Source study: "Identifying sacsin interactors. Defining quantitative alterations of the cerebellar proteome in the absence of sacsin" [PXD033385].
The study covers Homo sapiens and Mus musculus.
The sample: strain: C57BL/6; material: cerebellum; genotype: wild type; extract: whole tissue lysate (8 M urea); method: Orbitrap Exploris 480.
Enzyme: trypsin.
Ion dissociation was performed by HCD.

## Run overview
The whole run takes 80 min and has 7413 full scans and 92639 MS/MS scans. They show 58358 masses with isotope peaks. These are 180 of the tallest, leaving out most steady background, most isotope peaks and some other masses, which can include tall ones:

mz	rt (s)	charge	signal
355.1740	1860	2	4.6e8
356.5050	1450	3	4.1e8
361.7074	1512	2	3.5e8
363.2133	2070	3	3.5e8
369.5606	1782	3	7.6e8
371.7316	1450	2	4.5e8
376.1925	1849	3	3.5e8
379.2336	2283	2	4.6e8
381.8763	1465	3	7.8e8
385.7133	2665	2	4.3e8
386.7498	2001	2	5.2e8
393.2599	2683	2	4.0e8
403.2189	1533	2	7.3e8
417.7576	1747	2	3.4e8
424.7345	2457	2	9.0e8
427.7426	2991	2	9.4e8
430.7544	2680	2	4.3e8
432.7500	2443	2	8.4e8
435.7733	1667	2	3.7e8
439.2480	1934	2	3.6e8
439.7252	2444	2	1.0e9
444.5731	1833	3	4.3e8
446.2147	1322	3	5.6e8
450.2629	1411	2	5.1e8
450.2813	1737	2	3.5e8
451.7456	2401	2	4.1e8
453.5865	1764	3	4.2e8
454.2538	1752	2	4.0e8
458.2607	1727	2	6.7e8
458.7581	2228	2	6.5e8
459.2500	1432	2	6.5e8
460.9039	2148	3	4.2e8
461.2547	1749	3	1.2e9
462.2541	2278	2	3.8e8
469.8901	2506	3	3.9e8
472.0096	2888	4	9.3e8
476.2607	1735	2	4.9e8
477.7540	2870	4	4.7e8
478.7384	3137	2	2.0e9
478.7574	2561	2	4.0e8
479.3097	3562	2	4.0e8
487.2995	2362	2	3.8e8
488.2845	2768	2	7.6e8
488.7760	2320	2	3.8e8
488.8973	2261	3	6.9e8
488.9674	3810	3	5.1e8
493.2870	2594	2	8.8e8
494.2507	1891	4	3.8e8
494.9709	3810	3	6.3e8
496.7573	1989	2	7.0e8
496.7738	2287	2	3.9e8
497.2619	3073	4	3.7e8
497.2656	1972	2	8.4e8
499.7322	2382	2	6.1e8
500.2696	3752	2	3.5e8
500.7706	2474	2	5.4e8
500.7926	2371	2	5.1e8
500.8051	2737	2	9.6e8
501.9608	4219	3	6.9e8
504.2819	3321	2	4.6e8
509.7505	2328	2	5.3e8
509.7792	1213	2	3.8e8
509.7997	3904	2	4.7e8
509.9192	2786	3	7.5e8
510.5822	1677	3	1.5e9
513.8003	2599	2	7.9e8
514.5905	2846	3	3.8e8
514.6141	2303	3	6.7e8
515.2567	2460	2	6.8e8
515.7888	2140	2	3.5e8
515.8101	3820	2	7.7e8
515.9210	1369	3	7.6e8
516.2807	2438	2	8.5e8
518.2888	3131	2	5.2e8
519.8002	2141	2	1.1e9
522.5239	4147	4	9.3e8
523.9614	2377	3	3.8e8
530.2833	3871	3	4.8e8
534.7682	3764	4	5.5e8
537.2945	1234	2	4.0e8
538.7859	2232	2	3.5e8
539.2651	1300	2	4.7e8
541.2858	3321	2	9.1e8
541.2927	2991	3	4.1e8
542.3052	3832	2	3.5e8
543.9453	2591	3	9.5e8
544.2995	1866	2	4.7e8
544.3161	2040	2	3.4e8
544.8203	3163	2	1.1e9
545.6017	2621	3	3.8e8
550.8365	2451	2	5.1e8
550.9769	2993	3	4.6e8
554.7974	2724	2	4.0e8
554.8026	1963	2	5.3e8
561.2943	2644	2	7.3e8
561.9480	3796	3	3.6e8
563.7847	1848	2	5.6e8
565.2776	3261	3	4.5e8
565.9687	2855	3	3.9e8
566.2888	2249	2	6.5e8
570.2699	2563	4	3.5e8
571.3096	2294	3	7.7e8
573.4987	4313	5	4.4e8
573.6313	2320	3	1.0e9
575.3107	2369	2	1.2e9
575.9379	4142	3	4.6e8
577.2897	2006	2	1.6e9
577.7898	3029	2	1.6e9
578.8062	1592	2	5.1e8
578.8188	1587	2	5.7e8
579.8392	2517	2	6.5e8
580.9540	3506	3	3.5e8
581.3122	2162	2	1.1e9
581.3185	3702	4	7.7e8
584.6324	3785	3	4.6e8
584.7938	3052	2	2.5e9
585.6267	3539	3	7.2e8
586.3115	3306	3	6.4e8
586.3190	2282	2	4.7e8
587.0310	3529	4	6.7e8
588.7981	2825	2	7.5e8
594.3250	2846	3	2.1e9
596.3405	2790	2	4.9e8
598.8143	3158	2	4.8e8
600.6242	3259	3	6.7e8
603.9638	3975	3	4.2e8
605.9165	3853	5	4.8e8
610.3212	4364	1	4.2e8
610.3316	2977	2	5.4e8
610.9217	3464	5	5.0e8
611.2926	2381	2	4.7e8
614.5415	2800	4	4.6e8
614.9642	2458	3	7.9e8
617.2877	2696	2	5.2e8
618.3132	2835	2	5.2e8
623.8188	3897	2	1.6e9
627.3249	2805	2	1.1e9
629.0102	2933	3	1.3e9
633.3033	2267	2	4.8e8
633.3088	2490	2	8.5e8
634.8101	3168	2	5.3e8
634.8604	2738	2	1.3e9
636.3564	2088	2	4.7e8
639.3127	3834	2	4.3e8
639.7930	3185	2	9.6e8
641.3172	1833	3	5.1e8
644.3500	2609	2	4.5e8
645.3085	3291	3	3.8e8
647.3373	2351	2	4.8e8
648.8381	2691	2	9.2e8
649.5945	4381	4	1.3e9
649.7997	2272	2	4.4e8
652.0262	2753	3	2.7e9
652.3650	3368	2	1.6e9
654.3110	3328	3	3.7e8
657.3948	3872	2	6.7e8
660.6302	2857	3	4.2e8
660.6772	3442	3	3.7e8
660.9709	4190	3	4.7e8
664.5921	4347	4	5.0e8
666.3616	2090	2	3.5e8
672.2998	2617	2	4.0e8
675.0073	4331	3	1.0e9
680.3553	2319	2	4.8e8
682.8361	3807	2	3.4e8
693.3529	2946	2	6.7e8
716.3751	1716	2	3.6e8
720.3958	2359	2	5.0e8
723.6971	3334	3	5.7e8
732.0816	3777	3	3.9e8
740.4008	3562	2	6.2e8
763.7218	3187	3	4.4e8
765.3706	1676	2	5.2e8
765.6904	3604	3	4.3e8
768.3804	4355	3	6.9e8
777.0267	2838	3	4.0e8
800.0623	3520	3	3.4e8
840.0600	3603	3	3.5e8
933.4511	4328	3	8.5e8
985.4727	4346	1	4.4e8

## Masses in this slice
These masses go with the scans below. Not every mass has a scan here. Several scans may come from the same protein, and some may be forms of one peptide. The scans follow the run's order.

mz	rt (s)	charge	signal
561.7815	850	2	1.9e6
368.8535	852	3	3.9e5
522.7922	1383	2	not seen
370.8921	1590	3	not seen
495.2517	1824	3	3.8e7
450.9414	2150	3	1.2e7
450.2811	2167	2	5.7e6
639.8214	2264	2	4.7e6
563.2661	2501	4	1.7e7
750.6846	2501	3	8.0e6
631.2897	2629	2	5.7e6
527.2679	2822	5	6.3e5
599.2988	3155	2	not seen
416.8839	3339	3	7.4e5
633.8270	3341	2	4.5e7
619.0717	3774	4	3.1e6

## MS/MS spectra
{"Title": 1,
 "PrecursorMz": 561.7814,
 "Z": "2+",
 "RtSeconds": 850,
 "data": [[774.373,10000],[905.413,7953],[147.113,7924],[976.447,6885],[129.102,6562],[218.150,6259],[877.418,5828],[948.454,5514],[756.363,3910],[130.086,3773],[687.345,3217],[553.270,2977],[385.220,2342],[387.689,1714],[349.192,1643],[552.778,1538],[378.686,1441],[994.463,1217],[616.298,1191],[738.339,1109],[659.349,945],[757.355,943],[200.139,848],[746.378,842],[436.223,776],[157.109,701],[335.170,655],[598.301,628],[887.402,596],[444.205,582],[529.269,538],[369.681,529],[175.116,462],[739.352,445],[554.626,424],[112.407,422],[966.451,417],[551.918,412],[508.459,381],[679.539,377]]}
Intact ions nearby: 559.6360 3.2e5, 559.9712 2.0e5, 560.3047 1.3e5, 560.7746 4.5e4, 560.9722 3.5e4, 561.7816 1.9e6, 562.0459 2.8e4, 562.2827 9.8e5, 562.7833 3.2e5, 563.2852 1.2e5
Sequences that fit:
#1 RLDSGSASMAK | 99%
Identified fragments: y1 at 147.113; y2 at 218.150; y3 at 349.192; y4 at 436.223; y8 at 738.339; y8++ at 369.681; y10 at 966.451; b3 at 385.220; b5 at 529.269; b6 at 616.298; b7 at 687.345; b8 at 774.373; b8++ at 387.689; b9 at 905.413; b10 at 976.447; y1-H2O at 129.102; y1-NH3 at 130.086; y2-H2O at 200.139; y10-H2O at 948.454; b6-H2O at 598.301; b7-H2O++ at 335.170; b8-H2O at 756.363; b8-NH3 at 757.355; b8-H2O++ at 378.686; b9-H2O at 887.402; b9-H2O++ at 444.205; a7 at 659.349; a8 at 746.378; a9 at 877.418; parent-H2O++ at 552.778; parent-NH3++ at 553.270

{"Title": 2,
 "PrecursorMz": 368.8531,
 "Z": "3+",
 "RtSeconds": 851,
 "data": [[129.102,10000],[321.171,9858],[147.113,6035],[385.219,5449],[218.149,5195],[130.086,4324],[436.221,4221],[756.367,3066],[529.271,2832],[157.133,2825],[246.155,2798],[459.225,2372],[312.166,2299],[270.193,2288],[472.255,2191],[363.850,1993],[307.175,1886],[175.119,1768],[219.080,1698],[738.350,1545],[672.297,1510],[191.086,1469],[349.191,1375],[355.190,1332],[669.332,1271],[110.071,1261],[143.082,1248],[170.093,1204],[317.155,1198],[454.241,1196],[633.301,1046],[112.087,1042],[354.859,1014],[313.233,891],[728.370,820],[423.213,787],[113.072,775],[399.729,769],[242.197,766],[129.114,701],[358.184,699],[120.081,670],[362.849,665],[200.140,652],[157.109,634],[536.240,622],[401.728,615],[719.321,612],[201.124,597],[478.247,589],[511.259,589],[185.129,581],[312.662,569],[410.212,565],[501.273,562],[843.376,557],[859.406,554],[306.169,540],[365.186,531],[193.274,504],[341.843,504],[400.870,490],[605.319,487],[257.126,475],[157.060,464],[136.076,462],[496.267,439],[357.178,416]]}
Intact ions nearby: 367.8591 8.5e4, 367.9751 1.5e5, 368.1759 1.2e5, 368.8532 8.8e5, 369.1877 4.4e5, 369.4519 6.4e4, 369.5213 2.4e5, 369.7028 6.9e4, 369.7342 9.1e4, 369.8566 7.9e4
Against scan 1, this peptide measures about 18.01 Da lighter. Recurring here: that scan's b3, b5, y1, y2, y3 and y4. Shifted by that mass: scan 1's b7 to 669.332, b8 to 756.367.
Sequences that fit:
#1 RLDSGS(-h2o)ASMAK | 85%
#2 something else | 15%
Identified fragments: y1 at 147.113; y2 at 218.149; y3 at 349.191; y4 at 436.221; y7 at 633.301; y7++ at 317.155; b2 at 270.193; b3 at 385.219; b4 at 472.255; b5 at 529.271; b7 at 669.332; b8 at 756.367; y1-H2O at 129.102; y1-NH3 at 130.086; y2-H2O at 200.140; y2-NH3 at 201.124; b4-H2O at 454.241; b5-H2O at 511.259; b8-H2O at 738.350; a1 at 129.114; a2 at 242.197; a8 at 728.370; parent-H2O+++ at 362.849; internal SM-CO at 191.086; internal SM at 219.080; imm(R-NH3) at 112.087

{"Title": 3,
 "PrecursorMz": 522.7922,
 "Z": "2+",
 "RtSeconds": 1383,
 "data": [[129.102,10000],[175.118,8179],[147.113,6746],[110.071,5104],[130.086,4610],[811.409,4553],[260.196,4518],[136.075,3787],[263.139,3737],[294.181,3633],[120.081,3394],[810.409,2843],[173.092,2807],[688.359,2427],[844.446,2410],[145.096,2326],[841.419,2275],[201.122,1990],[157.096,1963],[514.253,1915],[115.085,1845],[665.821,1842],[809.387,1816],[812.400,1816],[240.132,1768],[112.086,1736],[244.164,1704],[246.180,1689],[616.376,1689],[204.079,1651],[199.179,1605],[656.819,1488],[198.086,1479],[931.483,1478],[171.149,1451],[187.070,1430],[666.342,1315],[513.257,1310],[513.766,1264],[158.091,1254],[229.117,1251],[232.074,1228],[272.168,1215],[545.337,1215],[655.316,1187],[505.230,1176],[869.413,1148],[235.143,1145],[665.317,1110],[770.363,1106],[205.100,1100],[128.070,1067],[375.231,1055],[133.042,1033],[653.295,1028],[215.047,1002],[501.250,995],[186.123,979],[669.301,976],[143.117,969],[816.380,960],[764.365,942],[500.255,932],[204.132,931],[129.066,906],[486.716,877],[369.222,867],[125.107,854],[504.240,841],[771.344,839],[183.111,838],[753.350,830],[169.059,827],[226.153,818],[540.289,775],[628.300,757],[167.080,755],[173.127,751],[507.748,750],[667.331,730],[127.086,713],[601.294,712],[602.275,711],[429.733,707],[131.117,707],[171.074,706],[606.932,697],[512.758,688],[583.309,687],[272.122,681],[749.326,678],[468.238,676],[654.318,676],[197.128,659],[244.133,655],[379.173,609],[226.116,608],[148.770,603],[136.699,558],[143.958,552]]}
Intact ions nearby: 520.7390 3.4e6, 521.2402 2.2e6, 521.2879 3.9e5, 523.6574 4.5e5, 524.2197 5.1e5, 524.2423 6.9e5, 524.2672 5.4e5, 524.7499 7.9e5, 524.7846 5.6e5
Sequences that fit: none found

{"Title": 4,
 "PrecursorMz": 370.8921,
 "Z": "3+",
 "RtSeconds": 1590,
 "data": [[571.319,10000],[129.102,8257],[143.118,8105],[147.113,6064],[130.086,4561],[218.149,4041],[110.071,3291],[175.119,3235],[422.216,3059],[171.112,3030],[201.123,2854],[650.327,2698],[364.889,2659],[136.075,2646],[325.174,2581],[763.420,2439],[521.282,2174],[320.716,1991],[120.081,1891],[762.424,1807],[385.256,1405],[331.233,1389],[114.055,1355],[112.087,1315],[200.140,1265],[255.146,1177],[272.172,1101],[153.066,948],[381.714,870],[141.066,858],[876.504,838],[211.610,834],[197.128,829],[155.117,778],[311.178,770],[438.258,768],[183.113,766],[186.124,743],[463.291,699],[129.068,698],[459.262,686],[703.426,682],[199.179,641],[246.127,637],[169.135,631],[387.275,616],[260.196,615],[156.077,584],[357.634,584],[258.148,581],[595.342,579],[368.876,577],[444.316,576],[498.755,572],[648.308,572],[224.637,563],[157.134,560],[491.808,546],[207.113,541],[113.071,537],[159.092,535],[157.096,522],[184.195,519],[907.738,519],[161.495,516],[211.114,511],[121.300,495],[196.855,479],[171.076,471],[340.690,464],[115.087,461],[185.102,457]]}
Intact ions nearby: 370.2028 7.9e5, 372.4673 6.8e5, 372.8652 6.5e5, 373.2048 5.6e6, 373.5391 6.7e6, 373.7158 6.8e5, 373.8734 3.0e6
Sequences that fit:
#1 QGPRVEILAK | 99%
Identified fragments: y1 at 147.113; y2 at 218.149; y3 at 331.233; y4 at 444.316; y8++ at 463.291; y9++ at 491.808; y1-H2O at 129.102; y1-NH3 at 130.086; y2-H2O at 200.140; y2-NH3 at 201.123; b4-NH3 at 422.216; b4-NH3++ at 211.610; b5-NH3 at 521.282; b6-NH3 at 650.327; b6-H2O++ at 325.174; b7-H2O at 762.424; b7-H2O++ at 381.714; b8-H2O++ at 438.258; a3 at 255.146; parent-H2O+++ at 364.889; imm(R-NH3) at 112.087

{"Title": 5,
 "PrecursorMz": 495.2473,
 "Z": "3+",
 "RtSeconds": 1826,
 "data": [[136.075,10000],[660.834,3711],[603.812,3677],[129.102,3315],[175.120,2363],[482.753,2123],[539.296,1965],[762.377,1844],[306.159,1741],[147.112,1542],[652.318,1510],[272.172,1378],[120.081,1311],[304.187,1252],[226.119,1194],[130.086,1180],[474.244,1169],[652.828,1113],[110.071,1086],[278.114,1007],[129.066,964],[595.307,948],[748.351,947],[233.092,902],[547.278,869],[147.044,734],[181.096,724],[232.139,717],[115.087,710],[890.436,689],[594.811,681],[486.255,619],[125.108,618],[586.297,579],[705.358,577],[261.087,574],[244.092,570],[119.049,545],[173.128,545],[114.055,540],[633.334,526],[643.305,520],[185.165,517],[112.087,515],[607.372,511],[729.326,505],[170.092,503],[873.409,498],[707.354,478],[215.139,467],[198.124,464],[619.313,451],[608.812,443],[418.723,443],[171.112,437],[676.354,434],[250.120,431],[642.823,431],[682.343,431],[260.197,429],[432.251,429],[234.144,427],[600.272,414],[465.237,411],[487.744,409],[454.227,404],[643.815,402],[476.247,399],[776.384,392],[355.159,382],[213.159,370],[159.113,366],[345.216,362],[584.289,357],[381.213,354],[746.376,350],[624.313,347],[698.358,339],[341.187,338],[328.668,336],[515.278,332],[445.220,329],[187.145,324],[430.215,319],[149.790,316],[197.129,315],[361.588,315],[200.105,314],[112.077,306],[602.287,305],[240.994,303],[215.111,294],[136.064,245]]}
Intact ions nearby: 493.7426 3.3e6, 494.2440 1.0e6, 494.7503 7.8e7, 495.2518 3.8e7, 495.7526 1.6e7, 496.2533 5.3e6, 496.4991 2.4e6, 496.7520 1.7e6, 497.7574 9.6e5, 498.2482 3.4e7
Sequences that fit:
#1 YNEIQNDYLRR | 99%
Identified fragments: y1 at 175.120; y4 at 607.372; y4++ at 304.187; y6++ at 418.723; y7++ at 482.753; y8++ at 539.296; y9++ at 603.812; y10++ at 660.834; b2 at 278.114; y7-NH3++ at 474.244; y9-H2O++ at 594.811; y9-NH3++ at 595.307; y10-NH3++ at 652.318; b2-NH3 at 261.087; a2 at 250.120; internal NE at 244.092; imm(R-NH3) at 112.087; imm(Y) at 136.075

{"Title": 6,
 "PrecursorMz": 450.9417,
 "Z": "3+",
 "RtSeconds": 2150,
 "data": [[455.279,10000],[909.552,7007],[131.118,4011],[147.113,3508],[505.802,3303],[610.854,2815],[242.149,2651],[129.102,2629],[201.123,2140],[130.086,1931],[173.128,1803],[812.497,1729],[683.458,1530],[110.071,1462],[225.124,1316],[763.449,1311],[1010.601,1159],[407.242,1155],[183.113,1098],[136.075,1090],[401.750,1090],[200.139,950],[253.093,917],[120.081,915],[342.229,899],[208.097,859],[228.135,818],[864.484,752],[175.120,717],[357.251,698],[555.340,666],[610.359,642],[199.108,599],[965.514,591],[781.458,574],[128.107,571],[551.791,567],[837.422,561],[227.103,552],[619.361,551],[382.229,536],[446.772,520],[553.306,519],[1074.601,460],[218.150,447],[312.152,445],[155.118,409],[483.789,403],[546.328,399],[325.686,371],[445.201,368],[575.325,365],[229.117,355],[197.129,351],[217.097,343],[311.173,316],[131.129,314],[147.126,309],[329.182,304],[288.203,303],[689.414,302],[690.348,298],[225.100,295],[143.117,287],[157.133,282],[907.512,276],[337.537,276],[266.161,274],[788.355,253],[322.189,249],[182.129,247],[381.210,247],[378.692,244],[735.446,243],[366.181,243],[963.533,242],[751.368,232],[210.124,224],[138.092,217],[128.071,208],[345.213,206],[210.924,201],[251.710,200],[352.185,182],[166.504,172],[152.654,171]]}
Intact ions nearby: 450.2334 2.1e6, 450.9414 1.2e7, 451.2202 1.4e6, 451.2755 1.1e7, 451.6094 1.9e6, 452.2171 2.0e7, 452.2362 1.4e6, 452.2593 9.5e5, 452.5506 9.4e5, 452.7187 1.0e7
Sequences that fit:
#1 LQVTPEGRIPLK | 99%
Identified fragments: y1 at 147.113; y3 at 357.251; y6 at 683.458; y6++ at 342.229; y7 at 812.497; y8 at 909.552; y8++ at 455.279; y9 at 1010.601; y9++ at 505.802; y9+++ at 337.537; y10++ at 555.340; y11++ at 619.361; b2 at 242.149; y1-H2O at 129.102; y1-NH3 at 130.086; y8-NH3++ at 446.772; y10-H2O++ at 546.328; y11-H2O++ at 610.359; y11-NH3++ at 610.854; b2-NH3 at 225.124; b10-NH3 at 1074.601; internal VT-CO at 173.128; internal VT-H2O at 183.113; internal TP at 199.108; internal QV-CO at 200.139; internal VT at 201.123; internal PE at 227.103; internal QV at 228.135; internal QVT-H2O at 311.173; internal QVT at 329.182; internal PEGRI at 553.306

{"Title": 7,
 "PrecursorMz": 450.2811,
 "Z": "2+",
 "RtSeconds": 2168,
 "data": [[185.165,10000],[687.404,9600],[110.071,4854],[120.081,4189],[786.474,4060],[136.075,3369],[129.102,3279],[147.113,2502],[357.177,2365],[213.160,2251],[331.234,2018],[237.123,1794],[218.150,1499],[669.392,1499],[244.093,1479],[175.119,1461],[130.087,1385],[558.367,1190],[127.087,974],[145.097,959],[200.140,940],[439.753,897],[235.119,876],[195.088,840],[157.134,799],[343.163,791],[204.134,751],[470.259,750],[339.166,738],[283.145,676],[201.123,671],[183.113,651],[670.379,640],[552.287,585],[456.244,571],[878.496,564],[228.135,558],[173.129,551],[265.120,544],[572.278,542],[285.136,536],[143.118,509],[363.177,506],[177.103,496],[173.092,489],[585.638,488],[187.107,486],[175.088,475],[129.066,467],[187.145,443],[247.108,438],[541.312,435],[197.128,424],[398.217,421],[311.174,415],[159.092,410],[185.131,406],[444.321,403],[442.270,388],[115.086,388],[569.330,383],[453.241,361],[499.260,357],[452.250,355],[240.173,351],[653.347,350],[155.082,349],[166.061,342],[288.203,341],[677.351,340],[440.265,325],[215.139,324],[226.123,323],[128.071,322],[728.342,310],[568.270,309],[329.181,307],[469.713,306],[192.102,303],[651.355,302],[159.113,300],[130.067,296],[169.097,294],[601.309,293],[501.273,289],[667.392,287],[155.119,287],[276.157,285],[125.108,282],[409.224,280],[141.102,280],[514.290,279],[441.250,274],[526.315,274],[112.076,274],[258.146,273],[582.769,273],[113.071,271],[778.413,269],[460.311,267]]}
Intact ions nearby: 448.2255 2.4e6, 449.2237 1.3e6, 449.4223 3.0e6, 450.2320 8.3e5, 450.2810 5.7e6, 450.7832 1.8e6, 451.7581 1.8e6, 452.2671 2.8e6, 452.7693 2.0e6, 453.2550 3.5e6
Sequences that fit:
#1 LVENILAK | 99%
Identified fragments: y1 at 147.113; y2 at 218.150; y3 at 331.234; y4 at 444.321; y5 at 558.367; y6 at 687.404; y7 at 786.474; b2 at 213.160; b4 at 456.244; b5 at 569.330; y1-H2O at 129.102; y1-NH3 at 130.087; y2-H2O at 200.140; y2-NH3 at 201.123; y6-H2O at 669.392; y6-NH3 at 670.379; a2 at 185.165; internal NI at 228.135; internal EN at 244.093; internal ENI-H2O at 339.166; internal VEN at 343.163; internal ENI at 357.177; internal ENIL at 470.259

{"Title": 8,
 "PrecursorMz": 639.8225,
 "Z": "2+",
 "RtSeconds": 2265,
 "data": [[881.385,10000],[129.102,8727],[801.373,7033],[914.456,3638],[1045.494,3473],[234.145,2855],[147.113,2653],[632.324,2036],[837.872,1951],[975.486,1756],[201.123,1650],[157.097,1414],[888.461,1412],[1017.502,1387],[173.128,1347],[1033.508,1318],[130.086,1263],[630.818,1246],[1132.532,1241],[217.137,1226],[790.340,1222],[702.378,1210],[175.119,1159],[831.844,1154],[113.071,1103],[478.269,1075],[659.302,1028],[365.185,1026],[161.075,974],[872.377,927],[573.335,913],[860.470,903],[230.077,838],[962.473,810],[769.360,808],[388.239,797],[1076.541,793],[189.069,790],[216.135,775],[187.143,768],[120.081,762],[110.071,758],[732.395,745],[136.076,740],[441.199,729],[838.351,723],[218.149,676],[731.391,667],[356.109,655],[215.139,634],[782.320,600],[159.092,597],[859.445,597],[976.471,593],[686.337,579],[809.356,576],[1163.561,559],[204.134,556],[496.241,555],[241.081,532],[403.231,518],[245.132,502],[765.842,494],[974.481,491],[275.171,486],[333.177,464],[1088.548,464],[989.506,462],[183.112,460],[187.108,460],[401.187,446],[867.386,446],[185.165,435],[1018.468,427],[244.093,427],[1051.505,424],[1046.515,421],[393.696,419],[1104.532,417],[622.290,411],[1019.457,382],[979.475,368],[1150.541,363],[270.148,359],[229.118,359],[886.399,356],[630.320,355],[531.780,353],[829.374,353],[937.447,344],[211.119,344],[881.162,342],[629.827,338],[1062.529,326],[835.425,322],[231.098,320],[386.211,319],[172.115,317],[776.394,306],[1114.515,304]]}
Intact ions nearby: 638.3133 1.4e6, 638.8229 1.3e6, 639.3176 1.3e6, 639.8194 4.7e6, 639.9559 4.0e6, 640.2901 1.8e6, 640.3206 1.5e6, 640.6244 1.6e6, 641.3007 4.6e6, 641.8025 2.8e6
Sequences that fit:
#1 ARSELEDIMSK | 99%
Identified fragments: y1 at 147.113; y2 at 234.145; y3 at 365.185; y4 at 478.269; y7 at 835.425; y9 at 1051.505; b7 at 801.373; b7++ at 401.187; b8 at 914.456; b9 at 1045.494; b10 at 1132.532; y1-H2O at 129.102; y1-NH3 at 130.086; y2-H2O at 216.135; b2-NH3 at 211.119; b5-H2O++ at 270.148; b10-H2O at 1114.515; a9 at 1017.502; a10 at 1104.532; parent-H2O++ at 630.818

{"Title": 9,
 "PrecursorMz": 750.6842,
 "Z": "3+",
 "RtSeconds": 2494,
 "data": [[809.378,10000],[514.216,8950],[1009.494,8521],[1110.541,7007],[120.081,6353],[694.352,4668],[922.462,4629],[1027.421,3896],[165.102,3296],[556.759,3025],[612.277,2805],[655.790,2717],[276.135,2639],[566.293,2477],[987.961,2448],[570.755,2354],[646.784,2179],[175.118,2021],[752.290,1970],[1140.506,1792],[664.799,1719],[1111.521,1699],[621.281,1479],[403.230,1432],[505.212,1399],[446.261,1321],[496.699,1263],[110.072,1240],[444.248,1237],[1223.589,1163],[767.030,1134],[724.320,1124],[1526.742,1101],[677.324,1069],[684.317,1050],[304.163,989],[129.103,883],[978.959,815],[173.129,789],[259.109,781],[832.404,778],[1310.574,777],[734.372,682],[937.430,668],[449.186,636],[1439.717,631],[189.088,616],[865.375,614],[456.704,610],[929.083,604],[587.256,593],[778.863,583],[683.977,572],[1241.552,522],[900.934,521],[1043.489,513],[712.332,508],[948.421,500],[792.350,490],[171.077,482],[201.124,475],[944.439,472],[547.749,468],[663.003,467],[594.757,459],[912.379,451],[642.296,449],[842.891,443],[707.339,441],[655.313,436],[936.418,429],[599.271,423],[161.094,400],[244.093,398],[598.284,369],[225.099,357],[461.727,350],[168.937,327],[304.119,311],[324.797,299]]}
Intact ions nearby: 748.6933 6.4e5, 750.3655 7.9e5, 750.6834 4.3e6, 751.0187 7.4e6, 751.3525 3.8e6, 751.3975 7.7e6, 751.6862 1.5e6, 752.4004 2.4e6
Sequences that fit:
#1 FQSSHHSTDITSLDQYVER | 99%
Identified fragments: y1 at 175.118; y2 at 304.163; y3 at 403.230; y4 at 566.293; y5 at 694.352; y6 at 809.378; y7 at 922.462; y7++ at 461.727; y8 at 1009.494; y9 at 1110.541; y12 at 1439.717; y13 at 1526.742; y14++ at 832.404; y15++ at 900.934; y16++ at 944.439; y17++ at 987.961; b2 at 276.135; b5 at 587.256; b6 at 724.320; b8++ at 456.704; b9 at 1027.421; b9++ at 514.216; b10 at 1140.506; b10++ at 570.755; b11 at 1241.552; b11++ at 621.281; b12++ at 664.799; b14++ at 778.863; b15++ at 842.891; y5-NH3 at 677.324; y6-NH3 at 792.350; y17-H2O++ at 978.959; y18-NH3++ at 1043.489; b2-NH3 at 259.109; b9-H2O++ at 505.212; b11-H2O++ at 612.277; b12-H2O at 1310.574; b12-H2O++ at 655.790; b13-H2O++ at 712.332; internal ST-CO at 161.094; internal ST-H2O at 171.077; internal SL-CO at 173.129; internal ST at 189.088; internal SL at 201.124; internal SH at 225.099; internal DQ at 244.093; internal SSHH at 449.186; imm(H) at 110.072; imm(F) at 120.081

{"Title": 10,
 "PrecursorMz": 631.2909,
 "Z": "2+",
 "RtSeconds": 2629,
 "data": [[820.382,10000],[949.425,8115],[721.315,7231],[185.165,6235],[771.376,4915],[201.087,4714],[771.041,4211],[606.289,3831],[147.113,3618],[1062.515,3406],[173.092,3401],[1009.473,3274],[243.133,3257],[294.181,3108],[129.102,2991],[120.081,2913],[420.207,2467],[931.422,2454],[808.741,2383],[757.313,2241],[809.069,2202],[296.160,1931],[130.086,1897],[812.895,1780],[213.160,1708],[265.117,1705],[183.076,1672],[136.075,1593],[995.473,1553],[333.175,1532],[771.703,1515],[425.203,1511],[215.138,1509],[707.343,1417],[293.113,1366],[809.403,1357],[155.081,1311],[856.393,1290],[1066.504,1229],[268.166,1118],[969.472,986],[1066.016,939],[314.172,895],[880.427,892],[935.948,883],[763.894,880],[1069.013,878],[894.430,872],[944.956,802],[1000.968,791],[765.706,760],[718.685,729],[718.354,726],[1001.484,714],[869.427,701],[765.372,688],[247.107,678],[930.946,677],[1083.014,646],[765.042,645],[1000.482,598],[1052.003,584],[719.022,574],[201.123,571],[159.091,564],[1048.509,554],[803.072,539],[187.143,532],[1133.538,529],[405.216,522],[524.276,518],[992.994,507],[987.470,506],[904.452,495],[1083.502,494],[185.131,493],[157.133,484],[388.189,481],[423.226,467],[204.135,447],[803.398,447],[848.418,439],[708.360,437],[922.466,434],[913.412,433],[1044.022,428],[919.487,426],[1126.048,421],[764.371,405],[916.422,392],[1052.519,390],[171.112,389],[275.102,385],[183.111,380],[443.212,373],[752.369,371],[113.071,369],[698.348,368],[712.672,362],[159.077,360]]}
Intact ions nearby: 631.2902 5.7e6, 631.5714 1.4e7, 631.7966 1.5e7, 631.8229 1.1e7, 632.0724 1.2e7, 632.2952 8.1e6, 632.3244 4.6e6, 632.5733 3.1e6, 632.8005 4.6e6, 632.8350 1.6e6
Sequences that fit:
#1 EYLVGDYSMGK | 90%
Identified fragments: y1 at 147.113; y2 at 204.135; y7 at 757.313; y8 at 856.393; y9 at 969.472; b2 at 293.113; y1-H2O at 129.102; y1-NH3 at 130.086; b2-H2O at 275.102; b3-H2O at 388.189; a2 at 265.117; imm(Y) at 136.075

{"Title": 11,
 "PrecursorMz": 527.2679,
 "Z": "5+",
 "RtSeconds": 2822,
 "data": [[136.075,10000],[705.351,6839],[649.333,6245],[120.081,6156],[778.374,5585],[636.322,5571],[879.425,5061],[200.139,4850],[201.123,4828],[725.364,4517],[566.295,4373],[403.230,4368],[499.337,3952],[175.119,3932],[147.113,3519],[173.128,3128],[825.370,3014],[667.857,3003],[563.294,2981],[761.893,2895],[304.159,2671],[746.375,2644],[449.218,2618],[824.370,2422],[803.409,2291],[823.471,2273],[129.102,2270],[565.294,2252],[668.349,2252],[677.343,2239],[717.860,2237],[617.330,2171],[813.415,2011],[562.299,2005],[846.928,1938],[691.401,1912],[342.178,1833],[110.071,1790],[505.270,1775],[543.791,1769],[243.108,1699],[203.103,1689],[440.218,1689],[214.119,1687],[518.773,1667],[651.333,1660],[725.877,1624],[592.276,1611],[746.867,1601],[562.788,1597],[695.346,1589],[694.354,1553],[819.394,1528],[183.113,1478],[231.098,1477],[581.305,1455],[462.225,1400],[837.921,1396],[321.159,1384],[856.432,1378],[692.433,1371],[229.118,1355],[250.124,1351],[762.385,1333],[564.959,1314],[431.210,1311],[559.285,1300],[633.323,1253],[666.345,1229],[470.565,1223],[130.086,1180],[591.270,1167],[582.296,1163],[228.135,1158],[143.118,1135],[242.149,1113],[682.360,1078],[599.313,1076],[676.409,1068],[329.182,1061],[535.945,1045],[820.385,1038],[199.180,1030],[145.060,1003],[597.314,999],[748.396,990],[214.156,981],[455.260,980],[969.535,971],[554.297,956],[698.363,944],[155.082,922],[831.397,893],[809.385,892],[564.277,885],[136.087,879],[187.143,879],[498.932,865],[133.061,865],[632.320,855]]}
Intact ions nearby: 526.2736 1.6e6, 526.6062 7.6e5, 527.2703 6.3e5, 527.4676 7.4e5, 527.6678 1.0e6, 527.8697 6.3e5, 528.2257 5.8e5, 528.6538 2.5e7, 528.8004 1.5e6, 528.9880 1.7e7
Compared with scan 9, this peptide measures about 382.27 Da heavier. Recurring here: that scan's y1, y2, y3, y4, y5 and y6. Shifted by that mass, divided by the ion's charge: that scan's b5 to 969.535 (b8 here), b9++ to 705.351 (b12++ here), b10++ to 761.893 (b13++ here).
Sequences that fit:
#1 LLRFQSSHHSTDITSLDQYVER | 90%
Identified fragments: y1 at 175.119; y2 at 304.159; y3 at 403.230; y4 at 566.295; y5 at 694.354; y6 at 809.385; b8 at 969.535; b10++ at 597.314; b12++ at 705.351; b12+++ at 470.565; b13++ at 761.893; b14-H2O++ at 803.409; b15-H2O++ at 846.928; a2 at 199.180; imm(H) at 110.071; imm(F) at 120.081; imm(Y) at 136.075

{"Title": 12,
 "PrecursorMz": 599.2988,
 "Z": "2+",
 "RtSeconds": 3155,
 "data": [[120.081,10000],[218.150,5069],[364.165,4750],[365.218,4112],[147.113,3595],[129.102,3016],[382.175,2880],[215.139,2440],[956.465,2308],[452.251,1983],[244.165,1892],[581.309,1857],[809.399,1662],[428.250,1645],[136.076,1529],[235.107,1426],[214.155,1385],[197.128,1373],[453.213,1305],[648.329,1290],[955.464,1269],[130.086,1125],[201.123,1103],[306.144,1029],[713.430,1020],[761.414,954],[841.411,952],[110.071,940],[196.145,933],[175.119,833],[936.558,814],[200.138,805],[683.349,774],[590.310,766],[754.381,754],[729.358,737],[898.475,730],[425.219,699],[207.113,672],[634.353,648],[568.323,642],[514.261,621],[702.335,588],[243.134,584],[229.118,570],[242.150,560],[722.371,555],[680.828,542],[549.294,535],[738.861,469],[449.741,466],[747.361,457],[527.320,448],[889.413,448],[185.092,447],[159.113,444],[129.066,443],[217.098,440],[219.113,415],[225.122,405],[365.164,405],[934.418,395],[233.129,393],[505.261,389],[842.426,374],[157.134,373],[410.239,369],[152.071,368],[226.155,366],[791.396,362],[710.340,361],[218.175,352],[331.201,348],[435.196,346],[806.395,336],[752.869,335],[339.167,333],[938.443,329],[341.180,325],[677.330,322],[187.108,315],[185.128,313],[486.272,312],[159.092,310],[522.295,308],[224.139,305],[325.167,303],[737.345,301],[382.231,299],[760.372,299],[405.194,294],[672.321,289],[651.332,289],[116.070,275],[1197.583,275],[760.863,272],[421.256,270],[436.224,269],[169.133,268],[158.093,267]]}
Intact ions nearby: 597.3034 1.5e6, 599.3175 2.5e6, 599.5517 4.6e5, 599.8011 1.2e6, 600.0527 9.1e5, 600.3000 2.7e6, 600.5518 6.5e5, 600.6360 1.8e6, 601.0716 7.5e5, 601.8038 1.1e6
Sequences that fit:
#1 EINSADFVFR | 99%
Identified fragments: y1 at 175.119; y3 at 421.256; y4 at 568.323; y5 at 683.349; y6 at 754.381; y7 at 841.411; y8 at 955.464; b2 at 243.134; y1-NH3 at 158.093; y8-NH3 at 938.443; b2-H2O at 225.122; b3-H2O at 339.167; a2 at 215.139; parent at 1197.583; imm(F) at 120.081

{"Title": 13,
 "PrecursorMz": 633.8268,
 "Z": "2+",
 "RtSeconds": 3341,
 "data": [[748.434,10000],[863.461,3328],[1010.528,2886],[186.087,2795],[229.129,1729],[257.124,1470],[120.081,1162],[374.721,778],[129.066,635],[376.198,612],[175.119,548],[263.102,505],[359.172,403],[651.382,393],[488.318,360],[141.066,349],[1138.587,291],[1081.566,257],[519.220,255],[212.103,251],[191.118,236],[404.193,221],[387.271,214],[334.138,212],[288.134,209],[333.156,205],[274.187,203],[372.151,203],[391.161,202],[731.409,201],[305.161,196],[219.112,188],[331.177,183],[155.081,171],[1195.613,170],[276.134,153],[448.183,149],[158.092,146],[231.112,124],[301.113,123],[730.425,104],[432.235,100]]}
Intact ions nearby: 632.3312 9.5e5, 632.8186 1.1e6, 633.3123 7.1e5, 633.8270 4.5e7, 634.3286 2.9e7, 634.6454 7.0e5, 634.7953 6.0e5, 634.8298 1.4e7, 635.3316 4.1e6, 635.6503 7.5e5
Sequences that fit:
#1 AGGAFDPYTLVR | 99%
Identified fragments: y1 at 175.119; y2 at 274.187; y3 at 387.271; y4 at 488.318; y5 at 651.382; y6 at 748.434; y6++ at 374.721; y7 at 863.461; y7++ at 432.235; y8 at 1010.528; y9 at 1081.566; y10 at 1138.587; y11 at 1195.613; b2 at 129.066; b3 at 186.087; b4 at 257.124; b5 at 404.193; b6 at 519.220; y6-H2O at 730.425; y6-NH3 at 731.409; a3 at 158.092; a4 at 229.129; a5 at 376.198; internal AF-CO at 191.118; internal AF at 219.112; internal FD at 263.102; internal GAF at 276.134; internal GGAF at 333.156; internal AFD at 334.138; internal GAFD at 391.161; imm(F) at 120.081

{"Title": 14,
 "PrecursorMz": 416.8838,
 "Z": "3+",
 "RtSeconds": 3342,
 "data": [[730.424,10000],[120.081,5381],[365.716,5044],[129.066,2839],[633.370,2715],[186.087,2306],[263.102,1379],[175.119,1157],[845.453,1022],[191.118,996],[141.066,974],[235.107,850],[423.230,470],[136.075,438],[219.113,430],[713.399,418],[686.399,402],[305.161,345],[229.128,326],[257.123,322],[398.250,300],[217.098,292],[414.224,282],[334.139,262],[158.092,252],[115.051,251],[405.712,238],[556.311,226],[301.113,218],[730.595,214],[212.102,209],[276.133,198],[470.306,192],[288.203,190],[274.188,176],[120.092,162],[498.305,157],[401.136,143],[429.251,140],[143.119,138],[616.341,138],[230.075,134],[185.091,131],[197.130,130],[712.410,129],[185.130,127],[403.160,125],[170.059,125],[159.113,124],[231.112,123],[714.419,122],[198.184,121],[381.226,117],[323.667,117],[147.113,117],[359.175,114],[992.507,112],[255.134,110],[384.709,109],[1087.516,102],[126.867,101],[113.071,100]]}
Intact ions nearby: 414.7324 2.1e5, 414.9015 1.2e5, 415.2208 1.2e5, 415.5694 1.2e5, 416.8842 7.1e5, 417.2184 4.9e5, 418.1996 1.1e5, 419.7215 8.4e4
Relative to scan 13, the neutral mass is about 18.01 Da lighter. Recurring here: scan 13's b2, b3, b4, y1 and y2. Moved by the same mass, divided by the ion's charge: that scan's y4 to 470.306, y5 to 633.370, y6 to 730.424, y6++ to 365.716, y7 to 845.453.
Sequences that fit:
#1 AGGAFDPYT(-h2o)LVR | 85%
#2 something else | 15%
Identified fragments: y1 at 175.119; y2 at 274.188; y4 at 470.306; y5 at 633.370; y6 at 730.424; y6++ at 365.716; y7 at 845.453; y7++ at 423.230; y8 at 992.507; b2 at 129.066; b3 at 186.087; b4 at 257.123; y5-NH3 at 616.341; y6-H2O at 712.410; y6-NH3 at 713.399; y7-H2O++ at 414.224; a3 at 158.092; a4 at 229.128; internal GG at 115.051; internal AF-CO at 191.118; internal T(-h2o)L at 197.130; internal AF at 219.113; internal FD-CO at 235.107; internal FD at 263.102; internal GAF at 276.133; internal AFD at 334.139; internal PYT(-h2o)LV at 556.311; imm(F) at 120.081; imm(Y) at 136.075

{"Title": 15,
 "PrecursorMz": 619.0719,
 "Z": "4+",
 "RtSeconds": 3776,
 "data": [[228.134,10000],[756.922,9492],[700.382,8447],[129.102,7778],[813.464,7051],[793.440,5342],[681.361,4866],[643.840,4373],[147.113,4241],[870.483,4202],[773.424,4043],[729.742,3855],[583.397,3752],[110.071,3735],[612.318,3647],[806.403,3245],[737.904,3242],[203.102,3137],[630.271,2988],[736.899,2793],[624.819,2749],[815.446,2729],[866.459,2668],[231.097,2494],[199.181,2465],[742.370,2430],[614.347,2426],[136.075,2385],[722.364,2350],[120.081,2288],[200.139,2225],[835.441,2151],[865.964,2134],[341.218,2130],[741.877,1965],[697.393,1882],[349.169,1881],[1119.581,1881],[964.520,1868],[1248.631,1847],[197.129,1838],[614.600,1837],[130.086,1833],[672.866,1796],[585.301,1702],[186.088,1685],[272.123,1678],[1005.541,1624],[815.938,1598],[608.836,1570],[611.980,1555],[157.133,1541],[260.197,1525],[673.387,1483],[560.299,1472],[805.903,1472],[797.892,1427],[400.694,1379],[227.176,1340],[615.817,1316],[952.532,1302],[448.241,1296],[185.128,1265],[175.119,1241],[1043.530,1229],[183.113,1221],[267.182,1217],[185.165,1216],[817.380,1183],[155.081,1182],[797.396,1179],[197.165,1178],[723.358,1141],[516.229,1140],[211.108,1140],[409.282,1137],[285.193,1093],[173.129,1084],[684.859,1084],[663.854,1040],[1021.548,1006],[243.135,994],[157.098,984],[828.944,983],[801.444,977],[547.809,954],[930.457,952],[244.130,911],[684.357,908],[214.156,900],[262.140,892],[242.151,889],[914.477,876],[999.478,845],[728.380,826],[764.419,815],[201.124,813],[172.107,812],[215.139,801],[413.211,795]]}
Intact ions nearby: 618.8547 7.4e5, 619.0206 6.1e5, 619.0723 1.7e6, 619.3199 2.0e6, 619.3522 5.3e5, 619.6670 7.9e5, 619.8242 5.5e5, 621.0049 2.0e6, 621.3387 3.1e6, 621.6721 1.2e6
Sequences that fit:
#1 TEEGVNLGQALLENGIIHHVSDK | 99%
Identified fragments: y1 at 147.113; y2 at 262.140; y3 at 349.169; y4 at 448.241; y5 at 585.301; y6 at 722.364; y7 at 835.441; y9 at 1005.541; y10 at 1119.581; y10++ at 560.299; y11 at 1248.631; y11++ at 624.819; y12++ at 681.361; y13++ at 737.904; y14++ at 773.424; y16++ at 865.964; b2 at 231.097; b5 at 516.229; b6 at 630.271; b10 at 999.478; y1-H2O at 129.102; y1-NH3 at 130.086; y2-H2O at 244.130; y11-H2O++ at 615.817; y14-H2O++ at 764.419; y15-NH3++ at 828.944; a2 at 203.102; internal NLGQ at 413.211; imm(H) at 110.071; y16++ isotope at 866.459

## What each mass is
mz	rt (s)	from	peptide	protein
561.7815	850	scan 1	RLDSGSASMAK	Acadl
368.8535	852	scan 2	RLDSGS(-h2o)ASMAK	Acadl
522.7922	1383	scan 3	unknown	-
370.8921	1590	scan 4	QGPRVEILAK	Prex1
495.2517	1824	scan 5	YNEIQNDYLRR	Plcb1
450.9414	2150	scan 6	LQVTPEGRIPLK	Plcb1
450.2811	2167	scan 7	LVENILAK	Prex1
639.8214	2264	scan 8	ARSELEDIMSK	Prex1
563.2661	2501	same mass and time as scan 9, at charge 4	FQSSHHSTDITSLDQYVER	Hsp90b1
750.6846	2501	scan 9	FQSSHHSTDITSLDQYVER	Hsp90b1
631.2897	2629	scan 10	EYLVGDYSMGK	Arfgef3
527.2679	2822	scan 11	LLRFQSSHHSTDITSLDQYVER	Hsp90b1
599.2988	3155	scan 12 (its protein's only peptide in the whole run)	EINSADFVFR	St8sia5 (rests on one peptide)
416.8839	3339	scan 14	AGGAFDPYT(-h2o)LVR	Syngr1
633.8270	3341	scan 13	AGGAFDPYTLVR	Syngr1
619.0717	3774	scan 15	TEEGVNLGQALLENGIIHHVSDK	Prex1

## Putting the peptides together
- Scans 4, 7, 8 and 15: 4 peptides of Phosphatidylinositol 3,4,5-trisphosphate-dependent Rac exchanger 1 protein (Prex1, Q69ZK0). These scans cover residues 455-477, 498-508, 612-619 and 1614-1623 of its 1650 residues.
- Scans 5 and 6: 2 peptides of 1-phosphatidylinositol 4,5-bisphosphate phosphodiesterase beta-1 (Plcb1, Q9Z1B3). These scans cover residues 161-172 and 952-962 of its 1216 residues.
- Scans 9 and 11: 2 peptides of Endoplasmin (Hsp90b1, P08113). These scans cover residues 509-530 of its 802 residues.